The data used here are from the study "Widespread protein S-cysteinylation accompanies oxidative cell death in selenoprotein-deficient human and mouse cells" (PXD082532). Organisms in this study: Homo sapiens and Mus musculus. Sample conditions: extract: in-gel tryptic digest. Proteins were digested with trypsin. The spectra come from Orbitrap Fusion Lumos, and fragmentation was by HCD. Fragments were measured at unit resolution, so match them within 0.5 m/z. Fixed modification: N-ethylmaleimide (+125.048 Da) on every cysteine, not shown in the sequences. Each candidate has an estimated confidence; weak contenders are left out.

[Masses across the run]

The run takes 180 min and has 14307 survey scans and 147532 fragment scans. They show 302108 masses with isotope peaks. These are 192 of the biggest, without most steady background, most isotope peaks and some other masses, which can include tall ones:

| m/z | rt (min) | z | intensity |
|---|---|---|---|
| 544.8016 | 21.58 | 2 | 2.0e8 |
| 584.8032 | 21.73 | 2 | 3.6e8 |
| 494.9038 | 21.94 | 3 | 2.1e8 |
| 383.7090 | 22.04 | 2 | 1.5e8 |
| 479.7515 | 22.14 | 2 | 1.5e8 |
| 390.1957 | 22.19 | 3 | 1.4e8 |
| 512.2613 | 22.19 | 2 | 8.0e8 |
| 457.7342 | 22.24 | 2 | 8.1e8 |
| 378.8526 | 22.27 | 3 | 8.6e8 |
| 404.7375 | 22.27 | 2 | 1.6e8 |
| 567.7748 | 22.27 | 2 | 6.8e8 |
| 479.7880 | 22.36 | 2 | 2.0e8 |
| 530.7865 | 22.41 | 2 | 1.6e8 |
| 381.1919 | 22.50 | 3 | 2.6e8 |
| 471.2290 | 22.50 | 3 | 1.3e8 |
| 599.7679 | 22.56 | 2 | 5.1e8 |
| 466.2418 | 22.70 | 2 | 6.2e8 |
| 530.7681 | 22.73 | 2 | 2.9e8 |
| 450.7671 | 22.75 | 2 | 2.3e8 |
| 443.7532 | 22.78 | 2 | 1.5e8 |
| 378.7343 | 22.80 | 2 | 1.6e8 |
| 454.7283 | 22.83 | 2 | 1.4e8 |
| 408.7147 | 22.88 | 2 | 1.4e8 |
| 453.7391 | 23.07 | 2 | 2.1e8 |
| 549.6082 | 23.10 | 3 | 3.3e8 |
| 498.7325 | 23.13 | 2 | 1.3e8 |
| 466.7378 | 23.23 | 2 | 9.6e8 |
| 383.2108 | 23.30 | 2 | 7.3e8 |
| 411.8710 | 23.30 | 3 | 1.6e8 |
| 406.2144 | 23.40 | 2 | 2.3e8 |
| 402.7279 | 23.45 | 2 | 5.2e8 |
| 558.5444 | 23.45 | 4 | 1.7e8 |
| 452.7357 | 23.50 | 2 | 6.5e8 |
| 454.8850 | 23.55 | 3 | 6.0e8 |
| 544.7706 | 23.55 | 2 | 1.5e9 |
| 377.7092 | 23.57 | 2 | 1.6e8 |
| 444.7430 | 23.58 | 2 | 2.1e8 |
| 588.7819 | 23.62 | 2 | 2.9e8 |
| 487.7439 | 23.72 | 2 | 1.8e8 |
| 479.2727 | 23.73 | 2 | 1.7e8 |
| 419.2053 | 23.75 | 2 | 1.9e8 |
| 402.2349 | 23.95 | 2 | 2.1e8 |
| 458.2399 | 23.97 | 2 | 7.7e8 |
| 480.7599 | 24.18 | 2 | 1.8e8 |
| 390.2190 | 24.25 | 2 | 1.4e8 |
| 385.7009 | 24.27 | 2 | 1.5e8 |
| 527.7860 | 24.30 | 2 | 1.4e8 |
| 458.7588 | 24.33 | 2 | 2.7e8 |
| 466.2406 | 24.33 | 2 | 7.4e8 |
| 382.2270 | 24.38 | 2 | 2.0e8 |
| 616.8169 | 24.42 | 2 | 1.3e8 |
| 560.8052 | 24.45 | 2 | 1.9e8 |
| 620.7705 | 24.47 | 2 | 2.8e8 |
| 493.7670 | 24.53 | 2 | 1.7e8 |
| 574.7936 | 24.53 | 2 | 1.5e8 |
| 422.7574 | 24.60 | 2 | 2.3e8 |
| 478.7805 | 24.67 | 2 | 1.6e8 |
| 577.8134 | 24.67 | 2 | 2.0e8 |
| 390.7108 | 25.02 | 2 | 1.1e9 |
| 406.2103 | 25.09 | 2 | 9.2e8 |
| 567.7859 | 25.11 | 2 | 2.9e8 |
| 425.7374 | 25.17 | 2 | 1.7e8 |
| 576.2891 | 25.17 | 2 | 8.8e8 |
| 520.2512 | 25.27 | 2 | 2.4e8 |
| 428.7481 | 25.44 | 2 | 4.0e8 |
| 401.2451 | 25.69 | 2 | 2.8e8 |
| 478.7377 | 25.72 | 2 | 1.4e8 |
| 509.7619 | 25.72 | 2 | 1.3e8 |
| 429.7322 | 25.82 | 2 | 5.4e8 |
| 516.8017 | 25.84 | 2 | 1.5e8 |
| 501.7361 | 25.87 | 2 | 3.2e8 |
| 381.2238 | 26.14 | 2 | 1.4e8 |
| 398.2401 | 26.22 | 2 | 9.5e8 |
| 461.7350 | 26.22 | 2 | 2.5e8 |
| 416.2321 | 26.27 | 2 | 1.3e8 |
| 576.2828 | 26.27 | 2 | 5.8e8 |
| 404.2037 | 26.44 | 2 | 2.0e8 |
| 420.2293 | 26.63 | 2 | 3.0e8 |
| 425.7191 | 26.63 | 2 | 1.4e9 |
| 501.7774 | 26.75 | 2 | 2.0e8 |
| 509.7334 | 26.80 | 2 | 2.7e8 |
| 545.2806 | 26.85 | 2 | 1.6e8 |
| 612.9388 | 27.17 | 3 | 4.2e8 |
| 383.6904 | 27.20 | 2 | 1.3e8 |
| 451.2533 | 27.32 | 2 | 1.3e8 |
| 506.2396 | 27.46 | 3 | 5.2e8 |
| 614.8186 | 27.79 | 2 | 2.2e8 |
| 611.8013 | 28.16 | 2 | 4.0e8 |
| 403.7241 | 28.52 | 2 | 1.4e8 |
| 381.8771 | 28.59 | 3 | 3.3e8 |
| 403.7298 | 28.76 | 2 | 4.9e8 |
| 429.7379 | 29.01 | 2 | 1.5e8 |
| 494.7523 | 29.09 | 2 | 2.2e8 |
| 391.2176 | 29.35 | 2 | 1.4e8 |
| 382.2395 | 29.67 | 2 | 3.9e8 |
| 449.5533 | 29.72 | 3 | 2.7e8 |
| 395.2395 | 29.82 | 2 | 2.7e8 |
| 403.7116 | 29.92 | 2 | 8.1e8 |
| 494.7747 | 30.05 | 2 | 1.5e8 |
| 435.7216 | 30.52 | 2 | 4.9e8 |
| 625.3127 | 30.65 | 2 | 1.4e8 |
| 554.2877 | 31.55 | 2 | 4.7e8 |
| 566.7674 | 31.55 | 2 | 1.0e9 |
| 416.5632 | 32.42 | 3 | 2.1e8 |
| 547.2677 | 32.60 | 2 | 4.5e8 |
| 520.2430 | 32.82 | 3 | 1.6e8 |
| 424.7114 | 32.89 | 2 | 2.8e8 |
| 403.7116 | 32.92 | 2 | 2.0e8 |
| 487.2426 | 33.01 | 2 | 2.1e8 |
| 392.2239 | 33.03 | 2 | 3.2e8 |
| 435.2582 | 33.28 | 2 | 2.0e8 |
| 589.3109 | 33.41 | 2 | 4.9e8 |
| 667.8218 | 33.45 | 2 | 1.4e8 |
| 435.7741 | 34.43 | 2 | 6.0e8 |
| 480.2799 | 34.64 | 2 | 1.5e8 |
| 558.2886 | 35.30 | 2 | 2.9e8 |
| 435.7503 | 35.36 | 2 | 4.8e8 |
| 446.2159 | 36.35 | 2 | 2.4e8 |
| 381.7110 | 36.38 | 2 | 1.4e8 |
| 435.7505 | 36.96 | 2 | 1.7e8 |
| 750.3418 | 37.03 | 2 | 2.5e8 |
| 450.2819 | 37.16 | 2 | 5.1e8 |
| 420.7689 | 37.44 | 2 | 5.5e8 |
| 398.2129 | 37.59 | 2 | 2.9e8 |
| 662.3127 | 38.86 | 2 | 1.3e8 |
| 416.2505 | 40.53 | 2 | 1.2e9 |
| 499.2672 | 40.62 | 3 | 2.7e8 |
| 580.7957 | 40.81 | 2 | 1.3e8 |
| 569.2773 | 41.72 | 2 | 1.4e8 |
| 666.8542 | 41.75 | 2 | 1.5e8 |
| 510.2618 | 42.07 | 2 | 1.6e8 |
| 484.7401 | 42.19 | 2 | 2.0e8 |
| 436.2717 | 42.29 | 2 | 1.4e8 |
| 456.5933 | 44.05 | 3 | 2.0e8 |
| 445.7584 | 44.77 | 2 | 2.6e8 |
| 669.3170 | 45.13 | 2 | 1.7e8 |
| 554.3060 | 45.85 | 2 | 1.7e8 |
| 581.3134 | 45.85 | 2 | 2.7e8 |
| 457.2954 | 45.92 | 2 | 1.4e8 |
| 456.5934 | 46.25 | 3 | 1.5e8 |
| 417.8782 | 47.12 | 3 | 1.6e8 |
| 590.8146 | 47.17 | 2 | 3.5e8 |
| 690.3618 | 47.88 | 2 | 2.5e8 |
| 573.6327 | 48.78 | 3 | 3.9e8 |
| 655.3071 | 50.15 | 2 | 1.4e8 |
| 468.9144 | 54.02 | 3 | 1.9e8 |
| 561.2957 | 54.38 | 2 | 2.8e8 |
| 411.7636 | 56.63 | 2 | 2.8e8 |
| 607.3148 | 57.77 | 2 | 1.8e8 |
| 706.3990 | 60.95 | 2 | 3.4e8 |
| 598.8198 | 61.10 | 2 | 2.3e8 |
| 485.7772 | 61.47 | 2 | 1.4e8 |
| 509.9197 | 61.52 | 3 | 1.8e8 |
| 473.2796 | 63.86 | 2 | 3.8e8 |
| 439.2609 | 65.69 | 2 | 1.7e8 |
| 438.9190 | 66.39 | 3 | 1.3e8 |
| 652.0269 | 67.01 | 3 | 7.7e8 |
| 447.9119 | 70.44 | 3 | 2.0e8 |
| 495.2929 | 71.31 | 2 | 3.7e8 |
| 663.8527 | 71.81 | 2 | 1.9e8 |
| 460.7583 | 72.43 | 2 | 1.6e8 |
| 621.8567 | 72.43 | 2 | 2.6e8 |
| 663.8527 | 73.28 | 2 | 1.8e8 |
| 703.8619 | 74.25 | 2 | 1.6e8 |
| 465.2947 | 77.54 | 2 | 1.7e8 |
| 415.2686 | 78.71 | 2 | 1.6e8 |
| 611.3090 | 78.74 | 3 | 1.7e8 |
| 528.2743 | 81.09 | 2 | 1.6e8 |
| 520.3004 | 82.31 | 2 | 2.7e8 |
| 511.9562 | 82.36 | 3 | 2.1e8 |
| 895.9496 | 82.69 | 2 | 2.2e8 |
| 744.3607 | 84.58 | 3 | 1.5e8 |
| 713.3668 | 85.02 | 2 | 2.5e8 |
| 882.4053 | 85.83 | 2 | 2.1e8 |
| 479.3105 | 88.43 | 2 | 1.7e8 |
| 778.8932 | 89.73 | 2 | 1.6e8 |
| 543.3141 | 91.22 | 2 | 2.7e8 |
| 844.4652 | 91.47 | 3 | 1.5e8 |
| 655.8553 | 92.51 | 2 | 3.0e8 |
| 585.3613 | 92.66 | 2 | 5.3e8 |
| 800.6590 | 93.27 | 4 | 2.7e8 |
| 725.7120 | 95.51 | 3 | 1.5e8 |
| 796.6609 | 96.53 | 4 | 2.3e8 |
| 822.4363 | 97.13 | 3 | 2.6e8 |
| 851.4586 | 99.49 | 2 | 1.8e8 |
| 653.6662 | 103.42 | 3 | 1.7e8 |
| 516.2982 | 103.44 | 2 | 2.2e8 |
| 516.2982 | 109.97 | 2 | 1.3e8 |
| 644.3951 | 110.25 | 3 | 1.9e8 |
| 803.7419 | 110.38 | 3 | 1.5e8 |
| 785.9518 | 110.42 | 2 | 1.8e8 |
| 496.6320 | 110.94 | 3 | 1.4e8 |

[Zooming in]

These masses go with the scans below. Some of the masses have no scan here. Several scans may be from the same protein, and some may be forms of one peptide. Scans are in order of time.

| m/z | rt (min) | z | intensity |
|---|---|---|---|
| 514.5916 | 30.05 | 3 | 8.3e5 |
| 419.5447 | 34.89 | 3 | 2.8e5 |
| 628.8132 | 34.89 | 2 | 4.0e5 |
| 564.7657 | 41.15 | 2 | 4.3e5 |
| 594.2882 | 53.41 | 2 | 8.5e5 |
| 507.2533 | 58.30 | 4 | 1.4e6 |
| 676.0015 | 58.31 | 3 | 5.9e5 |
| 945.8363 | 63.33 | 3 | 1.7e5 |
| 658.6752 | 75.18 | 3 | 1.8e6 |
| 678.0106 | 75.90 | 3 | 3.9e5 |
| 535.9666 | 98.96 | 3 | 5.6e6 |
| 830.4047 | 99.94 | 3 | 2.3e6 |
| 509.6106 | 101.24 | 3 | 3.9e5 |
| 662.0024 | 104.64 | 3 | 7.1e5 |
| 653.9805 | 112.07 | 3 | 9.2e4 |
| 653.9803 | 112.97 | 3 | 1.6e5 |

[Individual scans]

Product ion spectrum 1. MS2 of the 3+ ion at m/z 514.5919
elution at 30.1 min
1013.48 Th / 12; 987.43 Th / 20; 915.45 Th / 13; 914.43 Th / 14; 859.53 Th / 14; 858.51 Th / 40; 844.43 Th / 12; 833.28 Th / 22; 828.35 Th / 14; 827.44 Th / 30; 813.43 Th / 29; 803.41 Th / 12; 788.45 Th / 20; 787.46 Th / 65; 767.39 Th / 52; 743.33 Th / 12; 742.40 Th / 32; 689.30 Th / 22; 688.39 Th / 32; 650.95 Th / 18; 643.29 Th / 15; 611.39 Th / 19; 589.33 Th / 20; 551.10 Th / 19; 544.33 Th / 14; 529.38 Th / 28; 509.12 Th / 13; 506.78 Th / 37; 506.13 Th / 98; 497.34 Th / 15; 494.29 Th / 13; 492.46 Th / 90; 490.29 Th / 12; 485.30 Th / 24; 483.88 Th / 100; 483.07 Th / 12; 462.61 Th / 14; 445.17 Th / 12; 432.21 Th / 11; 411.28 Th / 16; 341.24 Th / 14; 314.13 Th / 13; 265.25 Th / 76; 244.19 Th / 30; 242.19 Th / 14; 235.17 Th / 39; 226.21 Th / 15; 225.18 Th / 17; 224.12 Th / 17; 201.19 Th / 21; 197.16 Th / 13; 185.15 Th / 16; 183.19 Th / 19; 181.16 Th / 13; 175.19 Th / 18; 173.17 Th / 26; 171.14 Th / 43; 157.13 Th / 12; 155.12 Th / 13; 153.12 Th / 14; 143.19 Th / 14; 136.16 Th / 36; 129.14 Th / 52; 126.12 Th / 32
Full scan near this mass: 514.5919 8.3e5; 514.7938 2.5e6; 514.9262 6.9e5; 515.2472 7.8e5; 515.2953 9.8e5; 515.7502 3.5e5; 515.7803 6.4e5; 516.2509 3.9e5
Assignments: y1+ (175.19), y3+ (432.21), y4+ (529.38), y4++ (265.25), y7+ (987.43), y7++ (494.29), y8++ (551.10), y10++ (650.95), b2+ (242.19), b8+ (1013.48), b2-H2O+ (224.12), y1-H2O+ or b3++ (157.13)
Top hit: KIAELCDDPKER
Match confidence: near certain
Protein: Vinculin (VCL, P18206, Homo sapiens)

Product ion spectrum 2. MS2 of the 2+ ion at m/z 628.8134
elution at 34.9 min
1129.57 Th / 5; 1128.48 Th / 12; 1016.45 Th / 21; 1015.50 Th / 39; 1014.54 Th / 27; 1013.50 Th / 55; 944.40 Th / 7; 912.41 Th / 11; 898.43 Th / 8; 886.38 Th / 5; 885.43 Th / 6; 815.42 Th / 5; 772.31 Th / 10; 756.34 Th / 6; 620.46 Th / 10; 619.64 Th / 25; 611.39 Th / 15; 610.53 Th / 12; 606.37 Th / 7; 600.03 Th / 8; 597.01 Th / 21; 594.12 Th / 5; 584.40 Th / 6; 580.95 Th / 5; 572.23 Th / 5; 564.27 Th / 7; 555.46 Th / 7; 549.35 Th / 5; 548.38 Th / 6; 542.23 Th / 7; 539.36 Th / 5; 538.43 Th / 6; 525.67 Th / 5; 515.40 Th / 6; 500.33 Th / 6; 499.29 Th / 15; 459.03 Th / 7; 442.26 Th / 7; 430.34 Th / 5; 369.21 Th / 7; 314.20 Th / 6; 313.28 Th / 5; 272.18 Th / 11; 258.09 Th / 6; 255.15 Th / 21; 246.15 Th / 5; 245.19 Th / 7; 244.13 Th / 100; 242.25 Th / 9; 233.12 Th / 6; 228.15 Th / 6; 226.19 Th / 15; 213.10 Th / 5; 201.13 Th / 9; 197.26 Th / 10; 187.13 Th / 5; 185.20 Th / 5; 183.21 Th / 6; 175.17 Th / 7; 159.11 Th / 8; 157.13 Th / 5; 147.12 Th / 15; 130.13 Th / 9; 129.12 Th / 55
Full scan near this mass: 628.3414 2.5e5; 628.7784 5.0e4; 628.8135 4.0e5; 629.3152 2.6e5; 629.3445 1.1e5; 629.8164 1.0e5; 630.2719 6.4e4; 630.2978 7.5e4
Against scan 1, the neutral mass is about 285.14 Da lighter. Recurring here: that scan's b2+ and b8+. Moved by the same mass: scan 1's y3+ to 147.12 (y1+ here), y4+ to 244.13 (y2+ here).
Assignments: y1+ (147.12), y2+ (244.13), y6+ (815.42), y7+ (944.40), y8+ (1015.50), y9+ (1128.48), b2+ (242.25), b3+ (313.28), b4+ (442.26), b5+ (555.46), b7+ (898.43), b8+ (1013.50), y1-H2O+ (129.12), y2-H2O+ (226.19), y8-H2O++ (499.29), b5-NH3+ (538.43), parent-H2O++ (619.64), b8+ isotope (1014.54), y8+ isotope (1016.45), y9+ isotope (1129.57)
Top hit: KIAELCDDPK
Match confidence: near certain
Protein: Vinculin (VCL, P18206, Homo sapiens)

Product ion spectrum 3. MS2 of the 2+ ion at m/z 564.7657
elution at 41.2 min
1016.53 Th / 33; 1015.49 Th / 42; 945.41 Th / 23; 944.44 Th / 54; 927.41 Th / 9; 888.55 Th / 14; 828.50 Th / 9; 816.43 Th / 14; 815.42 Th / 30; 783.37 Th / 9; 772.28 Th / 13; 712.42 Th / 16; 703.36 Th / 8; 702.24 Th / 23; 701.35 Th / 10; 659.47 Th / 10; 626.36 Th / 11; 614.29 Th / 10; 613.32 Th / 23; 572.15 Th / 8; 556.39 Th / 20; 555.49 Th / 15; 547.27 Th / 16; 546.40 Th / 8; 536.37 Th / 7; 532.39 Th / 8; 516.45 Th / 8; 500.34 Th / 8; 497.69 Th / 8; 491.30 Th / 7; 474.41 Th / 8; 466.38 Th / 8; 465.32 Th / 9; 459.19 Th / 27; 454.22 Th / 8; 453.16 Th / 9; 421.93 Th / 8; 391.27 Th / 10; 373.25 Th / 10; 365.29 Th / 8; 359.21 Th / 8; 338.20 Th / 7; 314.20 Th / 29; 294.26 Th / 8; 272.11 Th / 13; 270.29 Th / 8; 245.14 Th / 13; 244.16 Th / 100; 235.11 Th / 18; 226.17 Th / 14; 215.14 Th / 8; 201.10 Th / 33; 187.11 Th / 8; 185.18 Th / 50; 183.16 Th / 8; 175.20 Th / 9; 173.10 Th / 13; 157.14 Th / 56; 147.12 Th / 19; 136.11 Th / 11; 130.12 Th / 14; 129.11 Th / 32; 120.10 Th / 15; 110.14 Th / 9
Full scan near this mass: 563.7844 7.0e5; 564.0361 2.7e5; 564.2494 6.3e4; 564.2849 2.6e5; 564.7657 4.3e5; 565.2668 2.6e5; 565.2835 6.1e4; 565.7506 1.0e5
Relative to scan 2, the neutral mass is about 128.10 Da lighter. Recurring here: that scan's y1+, y2+, y6+, y7+ and y8+. Moved by the same mass: that scan's b3+ to 185.18 (b2+ here), b4+ to 314.20 (b3+ here).
Assignments: y1+ (147.12), y2+ (244.16), y3+ (359.21), y5+ (702.24), y6+ (815.42), y7+ (944.44), y8+ (1015.49), b2+ (185.18), b3+ (314.20), y1-H2O+ (129.11), y2-H2O+ (226.17), y7-NH3+ (927.41), a2+ (157.14), y5+ isotope (703.36), y6+ isotope (816.43), y7+ isotope (945.41), y8+ isotope (1016.53)
Top hit: IAELCDDPK
Match confidence: near certain
Protein: Vinculin (VCL, P18206, Homo sapiens)

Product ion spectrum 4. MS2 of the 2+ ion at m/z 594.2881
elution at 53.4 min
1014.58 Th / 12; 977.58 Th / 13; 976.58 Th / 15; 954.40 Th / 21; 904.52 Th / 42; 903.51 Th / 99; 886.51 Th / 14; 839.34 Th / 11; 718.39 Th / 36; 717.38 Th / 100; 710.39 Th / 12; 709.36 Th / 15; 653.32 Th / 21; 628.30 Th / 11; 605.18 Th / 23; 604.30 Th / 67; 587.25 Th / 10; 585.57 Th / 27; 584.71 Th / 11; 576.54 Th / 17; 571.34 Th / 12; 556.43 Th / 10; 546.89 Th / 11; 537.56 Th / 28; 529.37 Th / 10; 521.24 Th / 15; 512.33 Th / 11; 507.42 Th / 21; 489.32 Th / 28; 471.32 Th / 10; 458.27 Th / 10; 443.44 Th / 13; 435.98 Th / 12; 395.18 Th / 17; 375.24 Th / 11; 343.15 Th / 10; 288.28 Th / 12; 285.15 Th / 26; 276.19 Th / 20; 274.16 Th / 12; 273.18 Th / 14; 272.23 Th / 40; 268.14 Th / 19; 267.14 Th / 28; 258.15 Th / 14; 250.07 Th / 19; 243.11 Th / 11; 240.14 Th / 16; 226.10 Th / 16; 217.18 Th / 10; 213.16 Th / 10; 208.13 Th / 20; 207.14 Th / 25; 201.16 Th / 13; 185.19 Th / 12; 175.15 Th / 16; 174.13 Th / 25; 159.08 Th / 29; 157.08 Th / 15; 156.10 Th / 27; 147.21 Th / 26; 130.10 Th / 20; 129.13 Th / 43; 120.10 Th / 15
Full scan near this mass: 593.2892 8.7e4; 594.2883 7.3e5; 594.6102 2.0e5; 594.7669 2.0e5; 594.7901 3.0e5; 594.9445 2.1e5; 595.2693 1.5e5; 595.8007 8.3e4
Assignments: y1+ (147.21), y2+ (276.19), y3+ (375.24), y4+ (489.32), y5+ (604.30), y6+ (717.38), y7+ (903.51), b1+ (157.08), b2+ (285.15), y2-H2O+ (258.15), y5-NH3+ (587.25), y7-NH3+ (886.51), b2-H2O+ (267.14), a1+ (129.13), b3+ or y4-H2O+ (471.32), parent-H2O++ (585.57), imm(W) (159.08), y5+ isotope (605.18), y6+ isotope (718.39), y7+ isotope (904.52)
Top hit: [Acetyl]-NQWIDNVEK
Match confidence: very likely
Protein: Vinculin (VCL, P18206, Homo sapiens)

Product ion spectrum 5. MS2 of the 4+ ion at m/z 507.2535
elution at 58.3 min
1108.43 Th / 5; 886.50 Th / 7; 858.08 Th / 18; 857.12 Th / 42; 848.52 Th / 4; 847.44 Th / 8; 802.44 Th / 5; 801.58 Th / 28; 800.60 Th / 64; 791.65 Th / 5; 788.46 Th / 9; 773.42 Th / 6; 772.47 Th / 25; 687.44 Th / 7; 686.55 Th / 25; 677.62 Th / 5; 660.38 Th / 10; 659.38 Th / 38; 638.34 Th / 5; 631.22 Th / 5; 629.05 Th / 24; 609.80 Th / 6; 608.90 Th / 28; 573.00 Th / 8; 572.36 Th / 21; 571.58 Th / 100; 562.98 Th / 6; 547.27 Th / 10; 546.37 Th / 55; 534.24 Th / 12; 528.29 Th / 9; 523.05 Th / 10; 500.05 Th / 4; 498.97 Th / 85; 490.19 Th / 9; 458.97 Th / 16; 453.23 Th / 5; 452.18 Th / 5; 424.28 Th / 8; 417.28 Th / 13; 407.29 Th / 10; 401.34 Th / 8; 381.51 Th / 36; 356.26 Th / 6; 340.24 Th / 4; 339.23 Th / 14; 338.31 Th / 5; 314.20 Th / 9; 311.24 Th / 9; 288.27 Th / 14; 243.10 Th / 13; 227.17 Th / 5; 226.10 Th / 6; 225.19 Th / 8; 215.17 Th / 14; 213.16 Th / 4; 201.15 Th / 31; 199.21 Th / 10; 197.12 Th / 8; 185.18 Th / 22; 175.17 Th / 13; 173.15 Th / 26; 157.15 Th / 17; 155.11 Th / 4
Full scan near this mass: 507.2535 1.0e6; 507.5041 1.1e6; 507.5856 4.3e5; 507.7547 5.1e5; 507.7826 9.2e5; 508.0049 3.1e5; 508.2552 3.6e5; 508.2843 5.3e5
Assignments: y1+ (175.17), y2+ (288.27), y3+ (401.34), y3++ (201.15), y5+ (631.22), y7++ (458.97), y8++ (523.05), y9++ (571.58), y9+++ (381.51), y10++ (629.05), y11++ (686.55), y12++ (800.60), y12+++ (534.24), y13++ (857.12), b2+ (185.18), b3+ (314.20), y11-H2O++ (677.62), y12-H2O++ (791.65), a2+ or y1-H2O+ (157.15)
Top hit: IAELCDDPKERDDILR
Match confidence: near certain
Protein: Vinculin (VCL, P18206, Homo sapiens)

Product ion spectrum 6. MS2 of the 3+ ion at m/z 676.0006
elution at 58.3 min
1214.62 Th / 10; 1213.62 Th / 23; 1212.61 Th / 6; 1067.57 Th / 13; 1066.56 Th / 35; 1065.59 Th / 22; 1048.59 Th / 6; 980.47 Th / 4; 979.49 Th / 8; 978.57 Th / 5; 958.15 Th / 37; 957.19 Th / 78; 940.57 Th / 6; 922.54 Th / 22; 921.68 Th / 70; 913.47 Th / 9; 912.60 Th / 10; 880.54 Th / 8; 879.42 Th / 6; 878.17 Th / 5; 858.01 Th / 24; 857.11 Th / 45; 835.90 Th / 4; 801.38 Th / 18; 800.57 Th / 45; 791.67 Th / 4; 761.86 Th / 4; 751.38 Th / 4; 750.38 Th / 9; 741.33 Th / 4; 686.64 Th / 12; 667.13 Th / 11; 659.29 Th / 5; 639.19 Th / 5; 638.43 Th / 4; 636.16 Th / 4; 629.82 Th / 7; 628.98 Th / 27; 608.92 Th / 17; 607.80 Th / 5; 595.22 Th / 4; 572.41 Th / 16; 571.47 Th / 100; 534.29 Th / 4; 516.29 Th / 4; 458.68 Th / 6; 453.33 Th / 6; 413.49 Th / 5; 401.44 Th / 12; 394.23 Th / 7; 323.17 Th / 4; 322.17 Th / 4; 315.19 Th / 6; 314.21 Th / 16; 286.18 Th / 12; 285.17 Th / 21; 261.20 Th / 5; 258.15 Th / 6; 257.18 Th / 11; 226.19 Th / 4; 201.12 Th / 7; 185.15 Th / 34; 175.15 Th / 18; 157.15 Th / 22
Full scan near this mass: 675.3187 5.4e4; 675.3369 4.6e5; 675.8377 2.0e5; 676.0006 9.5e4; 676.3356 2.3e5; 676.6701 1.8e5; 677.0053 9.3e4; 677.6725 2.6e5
Same neutral mass as scan 5, at another charge and at about the same time. The peaks in common include that scan's b3+, y1+, y3+, y9++, y10++, y11++, y12++ and y13++.
Assignments: y1+ (175.15), y3+ (401.44), y4+ (516.29), y6++ (394.23), y9++ (571.47), y10++ (628.98), y11++ (686.64), y12++ (800.57), y13++ (857.11), y14++ (921.68), y15++ (957.19), b2+ (185.15), b3+ (314.21), y14-H2O++ (912.60), a2+ or y1-H2O+ (157.15)
Top hit: IAELCDDPKERDDILR
Match confidence: near certain
Protein: Vinculin (VCL, P18206, Homo sapiens)

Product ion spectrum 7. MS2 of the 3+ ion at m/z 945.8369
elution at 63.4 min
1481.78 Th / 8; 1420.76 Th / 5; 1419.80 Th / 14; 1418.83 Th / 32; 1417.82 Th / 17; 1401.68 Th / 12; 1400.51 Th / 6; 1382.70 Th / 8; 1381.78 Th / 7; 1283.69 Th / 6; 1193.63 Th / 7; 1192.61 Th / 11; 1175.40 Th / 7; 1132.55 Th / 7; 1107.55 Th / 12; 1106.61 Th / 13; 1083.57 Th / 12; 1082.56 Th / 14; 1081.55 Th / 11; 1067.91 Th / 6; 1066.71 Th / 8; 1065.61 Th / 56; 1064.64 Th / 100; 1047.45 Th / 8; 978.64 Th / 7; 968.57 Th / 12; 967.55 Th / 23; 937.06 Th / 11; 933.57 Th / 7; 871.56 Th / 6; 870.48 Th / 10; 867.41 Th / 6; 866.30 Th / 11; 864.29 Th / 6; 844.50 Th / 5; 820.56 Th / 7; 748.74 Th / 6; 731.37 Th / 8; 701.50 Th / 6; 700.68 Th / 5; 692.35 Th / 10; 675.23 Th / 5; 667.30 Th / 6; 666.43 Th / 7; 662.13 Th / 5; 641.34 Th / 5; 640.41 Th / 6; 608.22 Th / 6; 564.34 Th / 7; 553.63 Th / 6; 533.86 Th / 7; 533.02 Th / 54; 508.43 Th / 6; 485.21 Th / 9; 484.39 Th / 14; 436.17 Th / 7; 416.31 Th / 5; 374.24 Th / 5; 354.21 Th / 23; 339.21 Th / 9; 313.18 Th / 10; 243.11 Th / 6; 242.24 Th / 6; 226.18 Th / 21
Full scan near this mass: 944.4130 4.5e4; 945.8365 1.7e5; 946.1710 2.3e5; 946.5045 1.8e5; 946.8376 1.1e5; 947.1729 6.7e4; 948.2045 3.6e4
Assignments: no ion series assigned
Top hit: no reliable match

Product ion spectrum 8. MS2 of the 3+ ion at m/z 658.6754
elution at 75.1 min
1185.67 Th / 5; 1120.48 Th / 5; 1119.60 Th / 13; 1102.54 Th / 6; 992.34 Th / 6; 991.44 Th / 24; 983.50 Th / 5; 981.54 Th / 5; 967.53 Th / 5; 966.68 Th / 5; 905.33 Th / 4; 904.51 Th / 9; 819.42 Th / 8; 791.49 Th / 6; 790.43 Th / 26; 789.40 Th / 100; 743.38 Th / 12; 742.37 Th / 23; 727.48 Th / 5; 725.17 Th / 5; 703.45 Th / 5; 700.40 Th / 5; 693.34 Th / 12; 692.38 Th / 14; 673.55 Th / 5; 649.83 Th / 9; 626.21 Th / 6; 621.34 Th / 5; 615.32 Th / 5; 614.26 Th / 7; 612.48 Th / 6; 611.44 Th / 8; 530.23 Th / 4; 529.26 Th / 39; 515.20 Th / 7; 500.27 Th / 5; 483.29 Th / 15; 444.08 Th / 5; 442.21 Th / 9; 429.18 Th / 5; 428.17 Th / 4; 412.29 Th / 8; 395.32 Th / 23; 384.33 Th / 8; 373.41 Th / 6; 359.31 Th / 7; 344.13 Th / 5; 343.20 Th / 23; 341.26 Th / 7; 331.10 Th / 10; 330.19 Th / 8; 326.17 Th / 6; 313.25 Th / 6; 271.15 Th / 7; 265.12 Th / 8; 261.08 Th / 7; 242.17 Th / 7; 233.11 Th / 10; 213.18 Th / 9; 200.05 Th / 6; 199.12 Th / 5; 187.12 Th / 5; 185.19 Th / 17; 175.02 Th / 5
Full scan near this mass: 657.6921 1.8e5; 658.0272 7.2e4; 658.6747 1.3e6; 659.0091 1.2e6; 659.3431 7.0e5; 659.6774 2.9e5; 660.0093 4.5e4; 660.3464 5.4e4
Assignments: y1+ (175.02), y3+ (343.20), y4+ (442.21), y5+ (529.26), y5++ (265.12), y6+ (692.38), y7+ (789.40), y8+ (904.51), y9+ (991.44), y10+ (1119.60), b2+ (213.18), b3+ (341.26), b4+ (412.29), b5+ (483.29), b6+ (611.44), b7+ (742.37), b9+ (983.50), b11+ (1185.67), y3-NH3+ (326.17), y10-NH3+ (1102.54), a2+ (185.19), a3+ (313.25), y7++ or b4-NH3+ (395.32), y5+ isotope (530.23), b7+ isotope (743.38), y7+ isotope (790.43), y8+ isotope (905.33), y9+ isotope (992.34), y10+ isotope (1120.48)
Top hit: LVQAAQMLQSDPYSVPAR
Match confidence: near certain
Protein: Vinculin (VCL, P18206, Homo sapiens)

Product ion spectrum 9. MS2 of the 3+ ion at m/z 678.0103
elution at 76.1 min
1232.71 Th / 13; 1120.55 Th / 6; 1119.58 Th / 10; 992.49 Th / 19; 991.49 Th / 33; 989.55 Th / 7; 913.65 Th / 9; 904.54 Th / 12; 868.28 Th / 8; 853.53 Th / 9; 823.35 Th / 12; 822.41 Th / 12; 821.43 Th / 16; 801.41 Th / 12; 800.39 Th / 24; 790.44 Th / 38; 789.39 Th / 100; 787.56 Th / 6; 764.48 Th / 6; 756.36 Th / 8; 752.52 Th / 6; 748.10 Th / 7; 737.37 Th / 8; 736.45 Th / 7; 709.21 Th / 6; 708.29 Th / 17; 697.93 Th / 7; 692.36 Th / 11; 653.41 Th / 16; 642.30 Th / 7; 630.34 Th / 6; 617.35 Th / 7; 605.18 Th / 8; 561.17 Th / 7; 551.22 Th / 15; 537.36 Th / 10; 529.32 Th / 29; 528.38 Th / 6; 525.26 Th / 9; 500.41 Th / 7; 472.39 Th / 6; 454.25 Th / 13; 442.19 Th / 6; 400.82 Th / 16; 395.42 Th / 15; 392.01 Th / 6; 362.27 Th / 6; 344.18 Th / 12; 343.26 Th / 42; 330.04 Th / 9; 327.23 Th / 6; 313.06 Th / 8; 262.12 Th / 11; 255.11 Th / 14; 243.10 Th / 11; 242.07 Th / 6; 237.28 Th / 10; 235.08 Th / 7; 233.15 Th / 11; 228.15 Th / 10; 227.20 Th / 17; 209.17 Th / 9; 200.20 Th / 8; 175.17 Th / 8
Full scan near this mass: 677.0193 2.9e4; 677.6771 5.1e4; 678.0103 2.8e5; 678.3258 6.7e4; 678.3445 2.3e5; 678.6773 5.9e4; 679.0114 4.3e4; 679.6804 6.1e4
Relative to scan 8, the neutral mass is about 58.00 Da heavier. Recurring here: that scan's y3+, y4+, y5+, y6+, y7+, y8+, y9+ and y10+. Shifted by that mass: scan 8's b7+ to 800.39.
Assignments: y1+ (175.17), y3+ (343.26), y4+ (442.19), y5+ (529.32), y6+ (692.36), y7+ (789.39), y7++ (395.42), y8+ (904.54), y9+ (991.49), y10+ (1119.58), y11+ (1232.71), b2+ (255.11), b4+ (454.25), b5+ (525.26), b6+ (653.41), b6++ (327.23), b7+ (800.39), b7++ (400.82), b13++ (752.52), a2+ (227.20), y7+ isotope (790.44), b7+ isotope (801.41), y9+ isotope (992.49), y10+ isotope (1120.55)
Top hit: [Acetyl]-LVQAAQM[Oxidation]LQSDPYSVPAR
Match confidence: likely
Protein: Vinculin (VCL, P18206, Homo sapiens), if the peptide is right

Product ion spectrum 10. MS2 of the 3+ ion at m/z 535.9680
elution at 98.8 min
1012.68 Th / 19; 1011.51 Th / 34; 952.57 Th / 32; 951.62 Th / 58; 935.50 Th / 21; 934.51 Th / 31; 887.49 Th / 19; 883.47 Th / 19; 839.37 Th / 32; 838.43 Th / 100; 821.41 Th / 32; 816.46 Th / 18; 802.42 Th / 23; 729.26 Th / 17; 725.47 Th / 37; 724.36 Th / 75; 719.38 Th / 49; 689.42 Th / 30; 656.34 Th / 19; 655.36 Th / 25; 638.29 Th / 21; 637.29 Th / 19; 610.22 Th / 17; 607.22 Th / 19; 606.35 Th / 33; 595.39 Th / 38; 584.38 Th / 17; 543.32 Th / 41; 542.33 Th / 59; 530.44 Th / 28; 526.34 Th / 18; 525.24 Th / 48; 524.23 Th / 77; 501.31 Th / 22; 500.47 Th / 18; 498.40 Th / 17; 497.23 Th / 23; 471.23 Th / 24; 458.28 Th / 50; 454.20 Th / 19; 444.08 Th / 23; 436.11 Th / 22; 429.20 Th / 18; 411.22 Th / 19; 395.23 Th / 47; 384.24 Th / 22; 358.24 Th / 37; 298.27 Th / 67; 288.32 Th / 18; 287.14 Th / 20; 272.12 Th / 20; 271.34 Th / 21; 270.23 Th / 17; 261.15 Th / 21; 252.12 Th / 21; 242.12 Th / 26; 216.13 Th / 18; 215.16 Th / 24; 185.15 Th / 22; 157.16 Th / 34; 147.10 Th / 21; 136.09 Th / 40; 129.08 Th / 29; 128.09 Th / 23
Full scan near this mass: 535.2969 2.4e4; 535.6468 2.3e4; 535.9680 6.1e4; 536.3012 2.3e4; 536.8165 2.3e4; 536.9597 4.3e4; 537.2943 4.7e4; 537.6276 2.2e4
Assignments: no ion series assigned
Top hit: unassigned

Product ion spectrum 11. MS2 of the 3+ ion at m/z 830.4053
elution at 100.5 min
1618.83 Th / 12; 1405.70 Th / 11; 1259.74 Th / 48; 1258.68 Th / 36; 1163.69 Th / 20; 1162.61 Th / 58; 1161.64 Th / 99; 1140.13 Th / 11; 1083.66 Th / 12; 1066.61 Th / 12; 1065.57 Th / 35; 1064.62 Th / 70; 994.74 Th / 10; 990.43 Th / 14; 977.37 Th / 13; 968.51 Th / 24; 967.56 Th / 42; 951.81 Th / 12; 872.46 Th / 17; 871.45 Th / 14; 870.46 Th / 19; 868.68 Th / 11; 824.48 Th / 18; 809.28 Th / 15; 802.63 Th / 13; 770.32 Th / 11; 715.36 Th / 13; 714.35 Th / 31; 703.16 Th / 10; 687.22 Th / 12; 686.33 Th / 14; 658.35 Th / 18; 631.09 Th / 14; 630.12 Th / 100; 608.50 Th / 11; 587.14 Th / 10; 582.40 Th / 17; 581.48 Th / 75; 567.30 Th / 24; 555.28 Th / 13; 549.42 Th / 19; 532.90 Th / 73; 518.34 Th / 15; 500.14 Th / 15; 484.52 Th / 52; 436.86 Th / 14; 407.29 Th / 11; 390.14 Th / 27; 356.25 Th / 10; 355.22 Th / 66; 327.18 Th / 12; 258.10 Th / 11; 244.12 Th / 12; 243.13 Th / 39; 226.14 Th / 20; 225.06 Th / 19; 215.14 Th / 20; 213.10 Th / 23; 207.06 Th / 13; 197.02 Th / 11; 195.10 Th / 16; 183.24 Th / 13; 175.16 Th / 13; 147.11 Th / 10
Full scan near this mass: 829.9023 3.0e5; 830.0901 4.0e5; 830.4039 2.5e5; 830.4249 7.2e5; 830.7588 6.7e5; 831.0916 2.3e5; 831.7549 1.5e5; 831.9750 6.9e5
Assignments: y1+ (175.16), y5+ (658.35), y7+ (870.46), y8+ (967.56), y8++ (484.52), y9+ (1064.62), y9++ (532.90), y10+ (1161.64), y10++ (581.48), y11+ (1258.68), y11++ (630.12), y12+ (1405.70), y14++ (809.28), b2+ (243.13), b3+ (390.14), b4+ (518.34), b7+ (872.46), b7++ (436.86), b2-H2O+ (225.06), b4-H2O+ (500.14), a2+ (215.14), parent-H2O+++ (824.48), y7+ isotope (871.45), y8+ isotope (968.51), y9+ isotope (1065.57), y10+ isotope (1162.61)
Top hit: [Acetyl]-EAFQPQEPDFPPPPPDLEQLR
Match confidence: likely
Protein: Vinculin (VCL, P18206, Homo sapiens), if the peptide is right

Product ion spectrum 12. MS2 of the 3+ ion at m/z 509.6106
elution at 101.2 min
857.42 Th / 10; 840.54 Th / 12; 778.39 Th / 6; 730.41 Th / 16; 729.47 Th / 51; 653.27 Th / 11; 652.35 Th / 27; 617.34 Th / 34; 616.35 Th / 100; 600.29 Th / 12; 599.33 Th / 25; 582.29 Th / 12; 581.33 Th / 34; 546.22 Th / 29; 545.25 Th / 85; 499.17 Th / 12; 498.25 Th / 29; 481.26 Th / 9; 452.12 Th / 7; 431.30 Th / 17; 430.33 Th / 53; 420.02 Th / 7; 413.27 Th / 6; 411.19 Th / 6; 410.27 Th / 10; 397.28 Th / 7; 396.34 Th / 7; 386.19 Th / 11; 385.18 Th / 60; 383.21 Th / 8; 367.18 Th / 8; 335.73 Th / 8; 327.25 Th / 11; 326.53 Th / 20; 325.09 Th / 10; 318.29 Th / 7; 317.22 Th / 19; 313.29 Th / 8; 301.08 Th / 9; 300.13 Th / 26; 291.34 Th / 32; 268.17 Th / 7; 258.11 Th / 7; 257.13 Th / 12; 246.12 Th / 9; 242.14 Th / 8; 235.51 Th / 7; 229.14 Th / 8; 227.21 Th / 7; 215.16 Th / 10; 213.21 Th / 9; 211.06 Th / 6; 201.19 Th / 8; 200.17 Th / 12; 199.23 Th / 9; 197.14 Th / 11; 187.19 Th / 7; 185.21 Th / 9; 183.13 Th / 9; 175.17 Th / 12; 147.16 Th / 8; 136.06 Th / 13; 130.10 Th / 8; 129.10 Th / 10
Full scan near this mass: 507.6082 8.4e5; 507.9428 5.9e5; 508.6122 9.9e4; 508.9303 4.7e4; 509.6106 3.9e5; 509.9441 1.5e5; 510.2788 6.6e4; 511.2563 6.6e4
Assignments: y1+ (175.17), y2+ (246.12), y3+ (317.22), y4+ (430.33), y5+ (545.25), y6+ (616.35), y7+ (729.47), y8+ (857.42), b2+ (257.13), b3+ (385.18), b4+ (498.25), b5+ (599.33), y4-NH3+ (413.27), b3-H2O+ (367.18), b4-NH3+ (481.26), b5-H2O+ (581.33), b6-H2O+ (652.35), a2+ or y2-NH3+ (229.14), b3+ isotope (386.19), y4+ isotope (431.30), b4+ isotope (499.17), y5+ isotope (546.22), b5+ isotope (600.29), y6+ isotope (617.34), b6-H2O+ isotope (653.27), y7+ isotope (730.41)
Top hit: [Acetyl]-VDQLTAQLADLAAR
Match confidence: very likely
Protein: Vinculin (VCL, P18206, Homo sapiens)

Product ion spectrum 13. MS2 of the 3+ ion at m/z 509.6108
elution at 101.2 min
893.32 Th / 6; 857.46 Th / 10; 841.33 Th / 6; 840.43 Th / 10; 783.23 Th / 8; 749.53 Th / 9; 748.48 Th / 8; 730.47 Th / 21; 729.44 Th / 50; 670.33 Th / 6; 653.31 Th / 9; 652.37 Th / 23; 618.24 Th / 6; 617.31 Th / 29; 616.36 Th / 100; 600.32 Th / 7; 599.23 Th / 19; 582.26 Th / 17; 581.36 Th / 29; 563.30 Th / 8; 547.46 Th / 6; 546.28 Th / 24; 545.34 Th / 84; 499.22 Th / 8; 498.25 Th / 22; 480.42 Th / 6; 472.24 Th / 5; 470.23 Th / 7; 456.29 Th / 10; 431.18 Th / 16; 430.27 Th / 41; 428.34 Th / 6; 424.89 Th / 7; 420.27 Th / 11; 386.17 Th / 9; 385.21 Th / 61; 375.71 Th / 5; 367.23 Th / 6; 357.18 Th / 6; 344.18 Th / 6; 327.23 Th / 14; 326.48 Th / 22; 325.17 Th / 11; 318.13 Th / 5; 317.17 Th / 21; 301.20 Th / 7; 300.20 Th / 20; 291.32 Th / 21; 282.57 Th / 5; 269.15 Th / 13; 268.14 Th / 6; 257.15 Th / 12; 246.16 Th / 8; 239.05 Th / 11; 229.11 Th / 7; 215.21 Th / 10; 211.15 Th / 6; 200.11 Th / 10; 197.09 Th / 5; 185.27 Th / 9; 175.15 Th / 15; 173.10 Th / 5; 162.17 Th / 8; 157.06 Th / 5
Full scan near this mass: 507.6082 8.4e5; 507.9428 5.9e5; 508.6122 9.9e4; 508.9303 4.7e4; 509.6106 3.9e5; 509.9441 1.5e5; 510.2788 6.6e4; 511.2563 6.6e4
Same precursor as scan 12 and at about the same time. Recurring here: that scan's y1+, y2+, y3+, y4+, y5+, y6+, y7+ and y8+.
Assignments: y1+ (175.15), y2+ (246.16), y3+ (317.17), y4+ (430.27), y5+ (545.34), y6+ (616.36), y7+ (729.44), y8+ (857.46), b2+ (257.15), b3+ (385.21), b4+ (498.25), b5+ (599.23), b6+ (670.33), y8-NH3+ (840.43), y8-H2O++ (420.27), b2-H2O+ (239.05), b3-H2O+ (367.23), b5-H2O+ (581.36), b6-H2O+ (652.37), a3+ (357.18), a4+ (470.23), y3-NH3+ or b5++ (300.20), b3+ isotope (386.17), y4+ isotope (431.18), b4+ isotope (499.22), y5+ isotope (546.28), b5+ isotope (600.32), y6+ isotope (617.31), y7+ isotope (730.47), y8-NH3+ isotope (841.33)
Top hit: [Acetyl]-VDQLTAQLADLAAR
Match confidence: very likely
Protein: Vinculin (VCL, P18206, Homo sapiens)

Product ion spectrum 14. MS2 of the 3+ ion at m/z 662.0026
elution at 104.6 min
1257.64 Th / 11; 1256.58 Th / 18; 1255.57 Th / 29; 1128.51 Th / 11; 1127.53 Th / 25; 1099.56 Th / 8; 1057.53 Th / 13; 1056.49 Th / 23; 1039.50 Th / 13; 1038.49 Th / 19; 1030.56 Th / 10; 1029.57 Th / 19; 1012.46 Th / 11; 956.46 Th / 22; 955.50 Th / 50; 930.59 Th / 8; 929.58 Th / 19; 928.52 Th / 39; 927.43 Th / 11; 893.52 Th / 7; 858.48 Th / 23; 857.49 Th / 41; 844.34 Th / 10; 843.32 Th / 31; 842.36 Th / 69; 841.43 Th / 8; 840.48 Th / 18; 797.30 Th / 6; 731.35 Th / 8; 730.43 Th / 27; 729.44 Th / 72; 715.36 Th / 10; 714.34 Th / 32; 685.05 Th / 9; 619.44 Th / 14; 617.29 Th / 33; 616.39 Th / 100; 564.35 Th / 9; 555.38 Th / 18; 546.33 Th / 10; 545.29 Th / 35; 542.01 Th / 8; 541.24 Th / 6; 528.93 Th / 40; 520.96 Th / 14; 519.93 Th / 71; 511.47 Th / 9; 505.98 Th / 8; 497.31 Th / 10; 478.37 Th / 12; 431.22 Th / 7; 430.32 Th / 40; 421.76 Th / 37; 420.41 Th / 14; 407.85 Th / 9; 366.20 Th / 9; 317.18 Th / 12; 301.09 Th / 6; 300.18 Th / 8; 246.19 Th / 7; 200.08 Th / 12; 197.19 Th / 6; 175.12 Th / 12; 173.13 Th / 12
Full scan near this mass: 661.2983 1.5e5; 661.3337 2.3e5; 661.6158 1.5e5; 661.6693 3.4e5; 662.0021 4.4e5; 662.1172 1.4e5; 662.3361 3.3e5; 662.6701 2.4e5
Against scan 13, the neutral mass is about 457.18 Da heavier. The peaks in common include scan 13's y1+, y2+, y3+, y4+, y5+, y6+, y7+ and y8+. Shifted by that mass: that scan's b2+ to 714.34 (b5+ here), b3+ to 842.36 (b6+ here), b4+ to 955.50 (b7+ here), b5+ to 1056.49 (b8+ here), b6+ to 1127.53 (b9+ here).
Assignments: y1+ (175.12), y2+ (246.19), y3+ (317.18), y4+ (430.32), y5+ (545.29), y6+ (616.39), y7+ (729.44), y8+ (857.49), y9+ (928.52), y10+ (1029.57), b5+ (714.34), b6+ (842.36), b6++ (421.76), b7+ (955.50), b7++ (478.37), b8+ (1056.49), b8++ (528.93), b9+ (1127.53), b9++ (564.35), b10+ (1255.57), b11++ (685.05), y8-NH3+ (840.48), y8-H2O++ (420.41), b8-H2O+ (1038.49), b8-H2O++ (519.93), b9-H2O++ (555.38), b10-H2O++ (619.44), a7+ (927.43), a9+ (1099.56), y3-NH3+ or b4++ (300.18), y4+ isotope (431.22), y5+ isotope (546.33), y6+ isotope (617.29), b5+ isotope (715.36), y7+ isotope (730.43), y8-NH3+ isotope (841.43), b6+ isotope (843.32), y8+ isotope (858.48), y9+ isotope (929.58), b7+ isotope (956.46), y10+ isotope (1030.56), b8-H2O+ isotope (1039.50), b8+ isotope (1057.53), b9+ isotope (1128.51), b10+ isotope (1256.58)
Top hit: CDRVDQLTAQLADLAAR
Match confidence: near certain
Protein: Vinculin (VCL, P18206, Homo sapiens)

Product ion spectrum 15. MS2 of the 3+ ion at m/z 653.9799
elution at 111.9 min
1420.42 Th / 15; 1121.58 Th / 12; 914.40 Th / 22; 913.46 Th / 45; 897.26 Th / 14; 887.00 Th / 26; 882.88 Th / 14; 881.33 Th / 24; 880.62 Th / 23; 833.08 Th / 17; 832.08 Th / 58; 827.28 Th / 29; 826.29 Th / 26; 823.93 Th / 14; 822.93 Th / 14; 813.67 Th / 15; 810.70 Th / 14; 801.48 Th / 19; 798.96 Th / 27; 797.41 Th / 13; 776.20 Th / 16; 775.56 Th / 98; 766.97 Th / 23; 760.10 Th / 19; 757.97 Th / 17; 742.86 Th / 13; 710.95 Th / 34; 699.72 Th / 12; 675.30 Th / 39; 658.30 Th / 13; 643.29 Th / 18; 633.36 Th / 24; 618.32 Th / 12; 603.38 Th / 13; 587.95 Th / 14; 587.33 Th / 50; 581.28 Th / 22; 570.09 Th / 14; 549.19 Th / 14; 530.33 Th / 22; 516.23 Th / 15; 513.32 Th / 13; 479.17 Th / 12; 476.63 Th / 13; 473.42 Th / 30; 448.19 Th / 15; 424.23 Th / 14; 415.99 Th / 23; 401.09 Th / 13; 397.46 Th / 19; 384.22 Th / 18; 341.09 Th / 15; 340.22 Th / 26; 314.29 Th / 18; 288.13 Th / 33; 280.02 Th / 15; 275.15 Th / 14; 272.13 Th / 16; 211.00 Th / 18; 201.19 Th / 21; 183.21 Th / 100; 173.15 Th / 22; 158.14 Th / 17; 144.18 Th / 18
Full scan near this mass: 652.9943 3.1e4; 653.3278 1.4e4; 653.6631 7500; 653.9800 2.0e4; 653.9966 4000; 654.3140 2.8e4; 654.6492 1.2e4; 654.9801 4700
Assignments: y2+ (288.13), y5++ (340.22), y6+ (826.29), y7+ (913.46), y9+ (1121.58), y10++ (675.30), y11+ (1420.42), y11++ (710.95), y12++ (775.56), y13++ (832.08), y14++ (880.62), y14+++ (587.33), b2+ (201.19), y1-NH3+ (158.14), b2-H2O+ (183.21), a2+ (173.15), y7+ isotope (914.40)
Top hit: LSPLEACAHSFFDELR
Match confidence: near certain
Protein: Glycogen synthase kinase-3 alpha (GSK3A, P49840, Homo sapiens)

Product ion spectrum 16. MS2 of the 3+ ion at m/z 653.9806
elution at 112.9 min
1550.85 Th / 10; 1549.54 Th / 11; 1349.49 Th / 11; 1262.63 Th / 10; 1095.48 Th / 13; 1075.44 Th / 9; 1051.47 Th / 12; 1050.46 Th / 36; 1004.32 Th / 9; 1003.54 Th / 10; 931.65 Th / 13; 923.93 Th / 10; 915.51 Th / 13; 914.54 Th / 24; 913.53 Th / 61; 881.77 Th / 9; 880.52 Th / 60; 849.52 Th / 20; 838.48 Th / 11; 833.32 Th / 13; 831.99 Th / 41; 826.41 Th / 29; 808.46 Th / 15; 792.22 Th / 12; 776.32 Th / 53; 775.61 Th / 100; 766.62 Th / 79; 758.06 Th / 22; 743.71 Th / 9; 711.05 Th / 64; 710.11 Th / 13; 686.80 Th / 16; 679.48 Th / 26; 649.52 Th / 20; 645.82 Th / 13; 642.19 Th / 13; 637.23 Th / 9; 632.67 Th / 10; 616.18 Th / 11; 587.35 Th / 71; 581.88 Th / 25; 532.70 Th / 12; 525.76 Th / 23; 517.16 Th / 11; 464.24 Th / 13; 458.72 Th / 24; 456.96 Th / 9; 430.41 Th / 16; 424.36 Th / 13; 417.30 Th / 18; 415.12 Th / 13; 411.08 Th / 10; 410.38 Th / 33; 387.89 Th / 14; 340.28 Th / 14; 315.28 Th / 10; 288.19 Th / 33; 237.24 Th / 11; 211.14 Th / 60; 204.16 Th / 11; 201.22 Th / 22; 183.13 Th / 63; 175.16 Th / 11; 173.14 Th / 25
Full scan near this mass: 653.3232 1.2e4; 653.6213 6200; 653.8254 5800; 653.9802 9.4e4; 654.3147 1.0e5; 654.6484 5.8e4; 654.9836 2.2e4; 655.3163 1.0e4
Same precursor as scan 15. Shared peaks include that scan's y5++, y6+, y7+, y11++, y12++, y13++, y14++ and y14+++.
Assignments: y1+ (175.16), y2+ (288.19), y3+ (417.30), y5+ (679.48), y5++ (340.28), y6+ (826.41), y7+ (913.53), y8+ (1050.46), y8++ (525.76), y11++ (711.05), y12++ (775.61), y13++ (831.99), y14++ (880.52), y14+++ (587.35), y15++ (923.93), b2+ (201.22), y6-H2O+ (808.46), y12-H2O++ (766.62), b2-H2O+ (183.13), a2+ (173.14), y7+ isotope (914.54), y8+ isotope (1051.47)
Top hit: LSPLEACAHSFFDELR
Match confidence: near certain
Protein: Glycogen synthase kinase-3 alpha (GSK3A, P49840, Homo sapiens)

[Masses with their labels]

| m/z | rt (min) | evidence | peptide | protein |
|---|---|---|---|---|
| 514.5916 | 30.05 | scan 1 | KIAELCDDPKER | VCL |
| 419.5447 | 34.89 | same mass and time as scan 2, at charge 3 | KIAELCDDPK | VCL |
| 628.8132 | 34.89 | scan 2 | KIAELCDDPK | VCL |
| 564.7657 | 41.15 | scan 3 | IAELCDDPK | VCL |
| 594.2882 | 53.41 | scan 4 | [Acetyl]-NQWIDNVEK | VCL |
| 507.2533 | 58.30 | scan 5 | IAELCDDPKERDDILR | VCL |
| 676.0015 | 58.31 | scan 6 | IAELCDDPKERDDILR | VCL |
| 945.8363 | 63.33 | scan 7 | unlabelled | - |
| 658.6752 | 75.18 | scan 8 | LVQAAQMLQSDPYSVPAR | VCL |
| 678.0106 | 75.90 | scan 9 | [Acetyl]-LVQAAQM[Oxidation]LQSDPYSVPAR (uncertain) | VCL, if the peptide is right |
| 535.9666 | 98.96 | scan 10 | unlabelled | - |
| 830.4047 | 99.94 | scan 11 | [Acetyl]-EAFQPQEPDFPPPPPDLEQLR (uncertain) | VCL, if the peptide is right |
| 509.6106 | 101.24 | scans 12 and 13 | [Acetyl]-VDQLTAQLADLAAR | VCL |
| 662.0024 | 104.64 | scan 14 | CDRVDQLTAQLADLAAR | VCL |
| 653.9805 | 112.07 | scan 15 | LSPLEACAHSFFDELR | GSK3A |
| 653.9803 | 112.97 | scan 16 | LSPLEACAHSFFDELR | GSK3A |

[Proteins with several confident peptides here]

- Scans 1, 2, 3, 4, 5, 6, 8, 12, 13 and 14: 8 peptides of Vinculin (VCL, P18206, Homo sapiens). These scans cover residues 88-105, 417-433, 545-561 and 700-708 of its 1134 residues. Scans 9 and 11 may belong here too.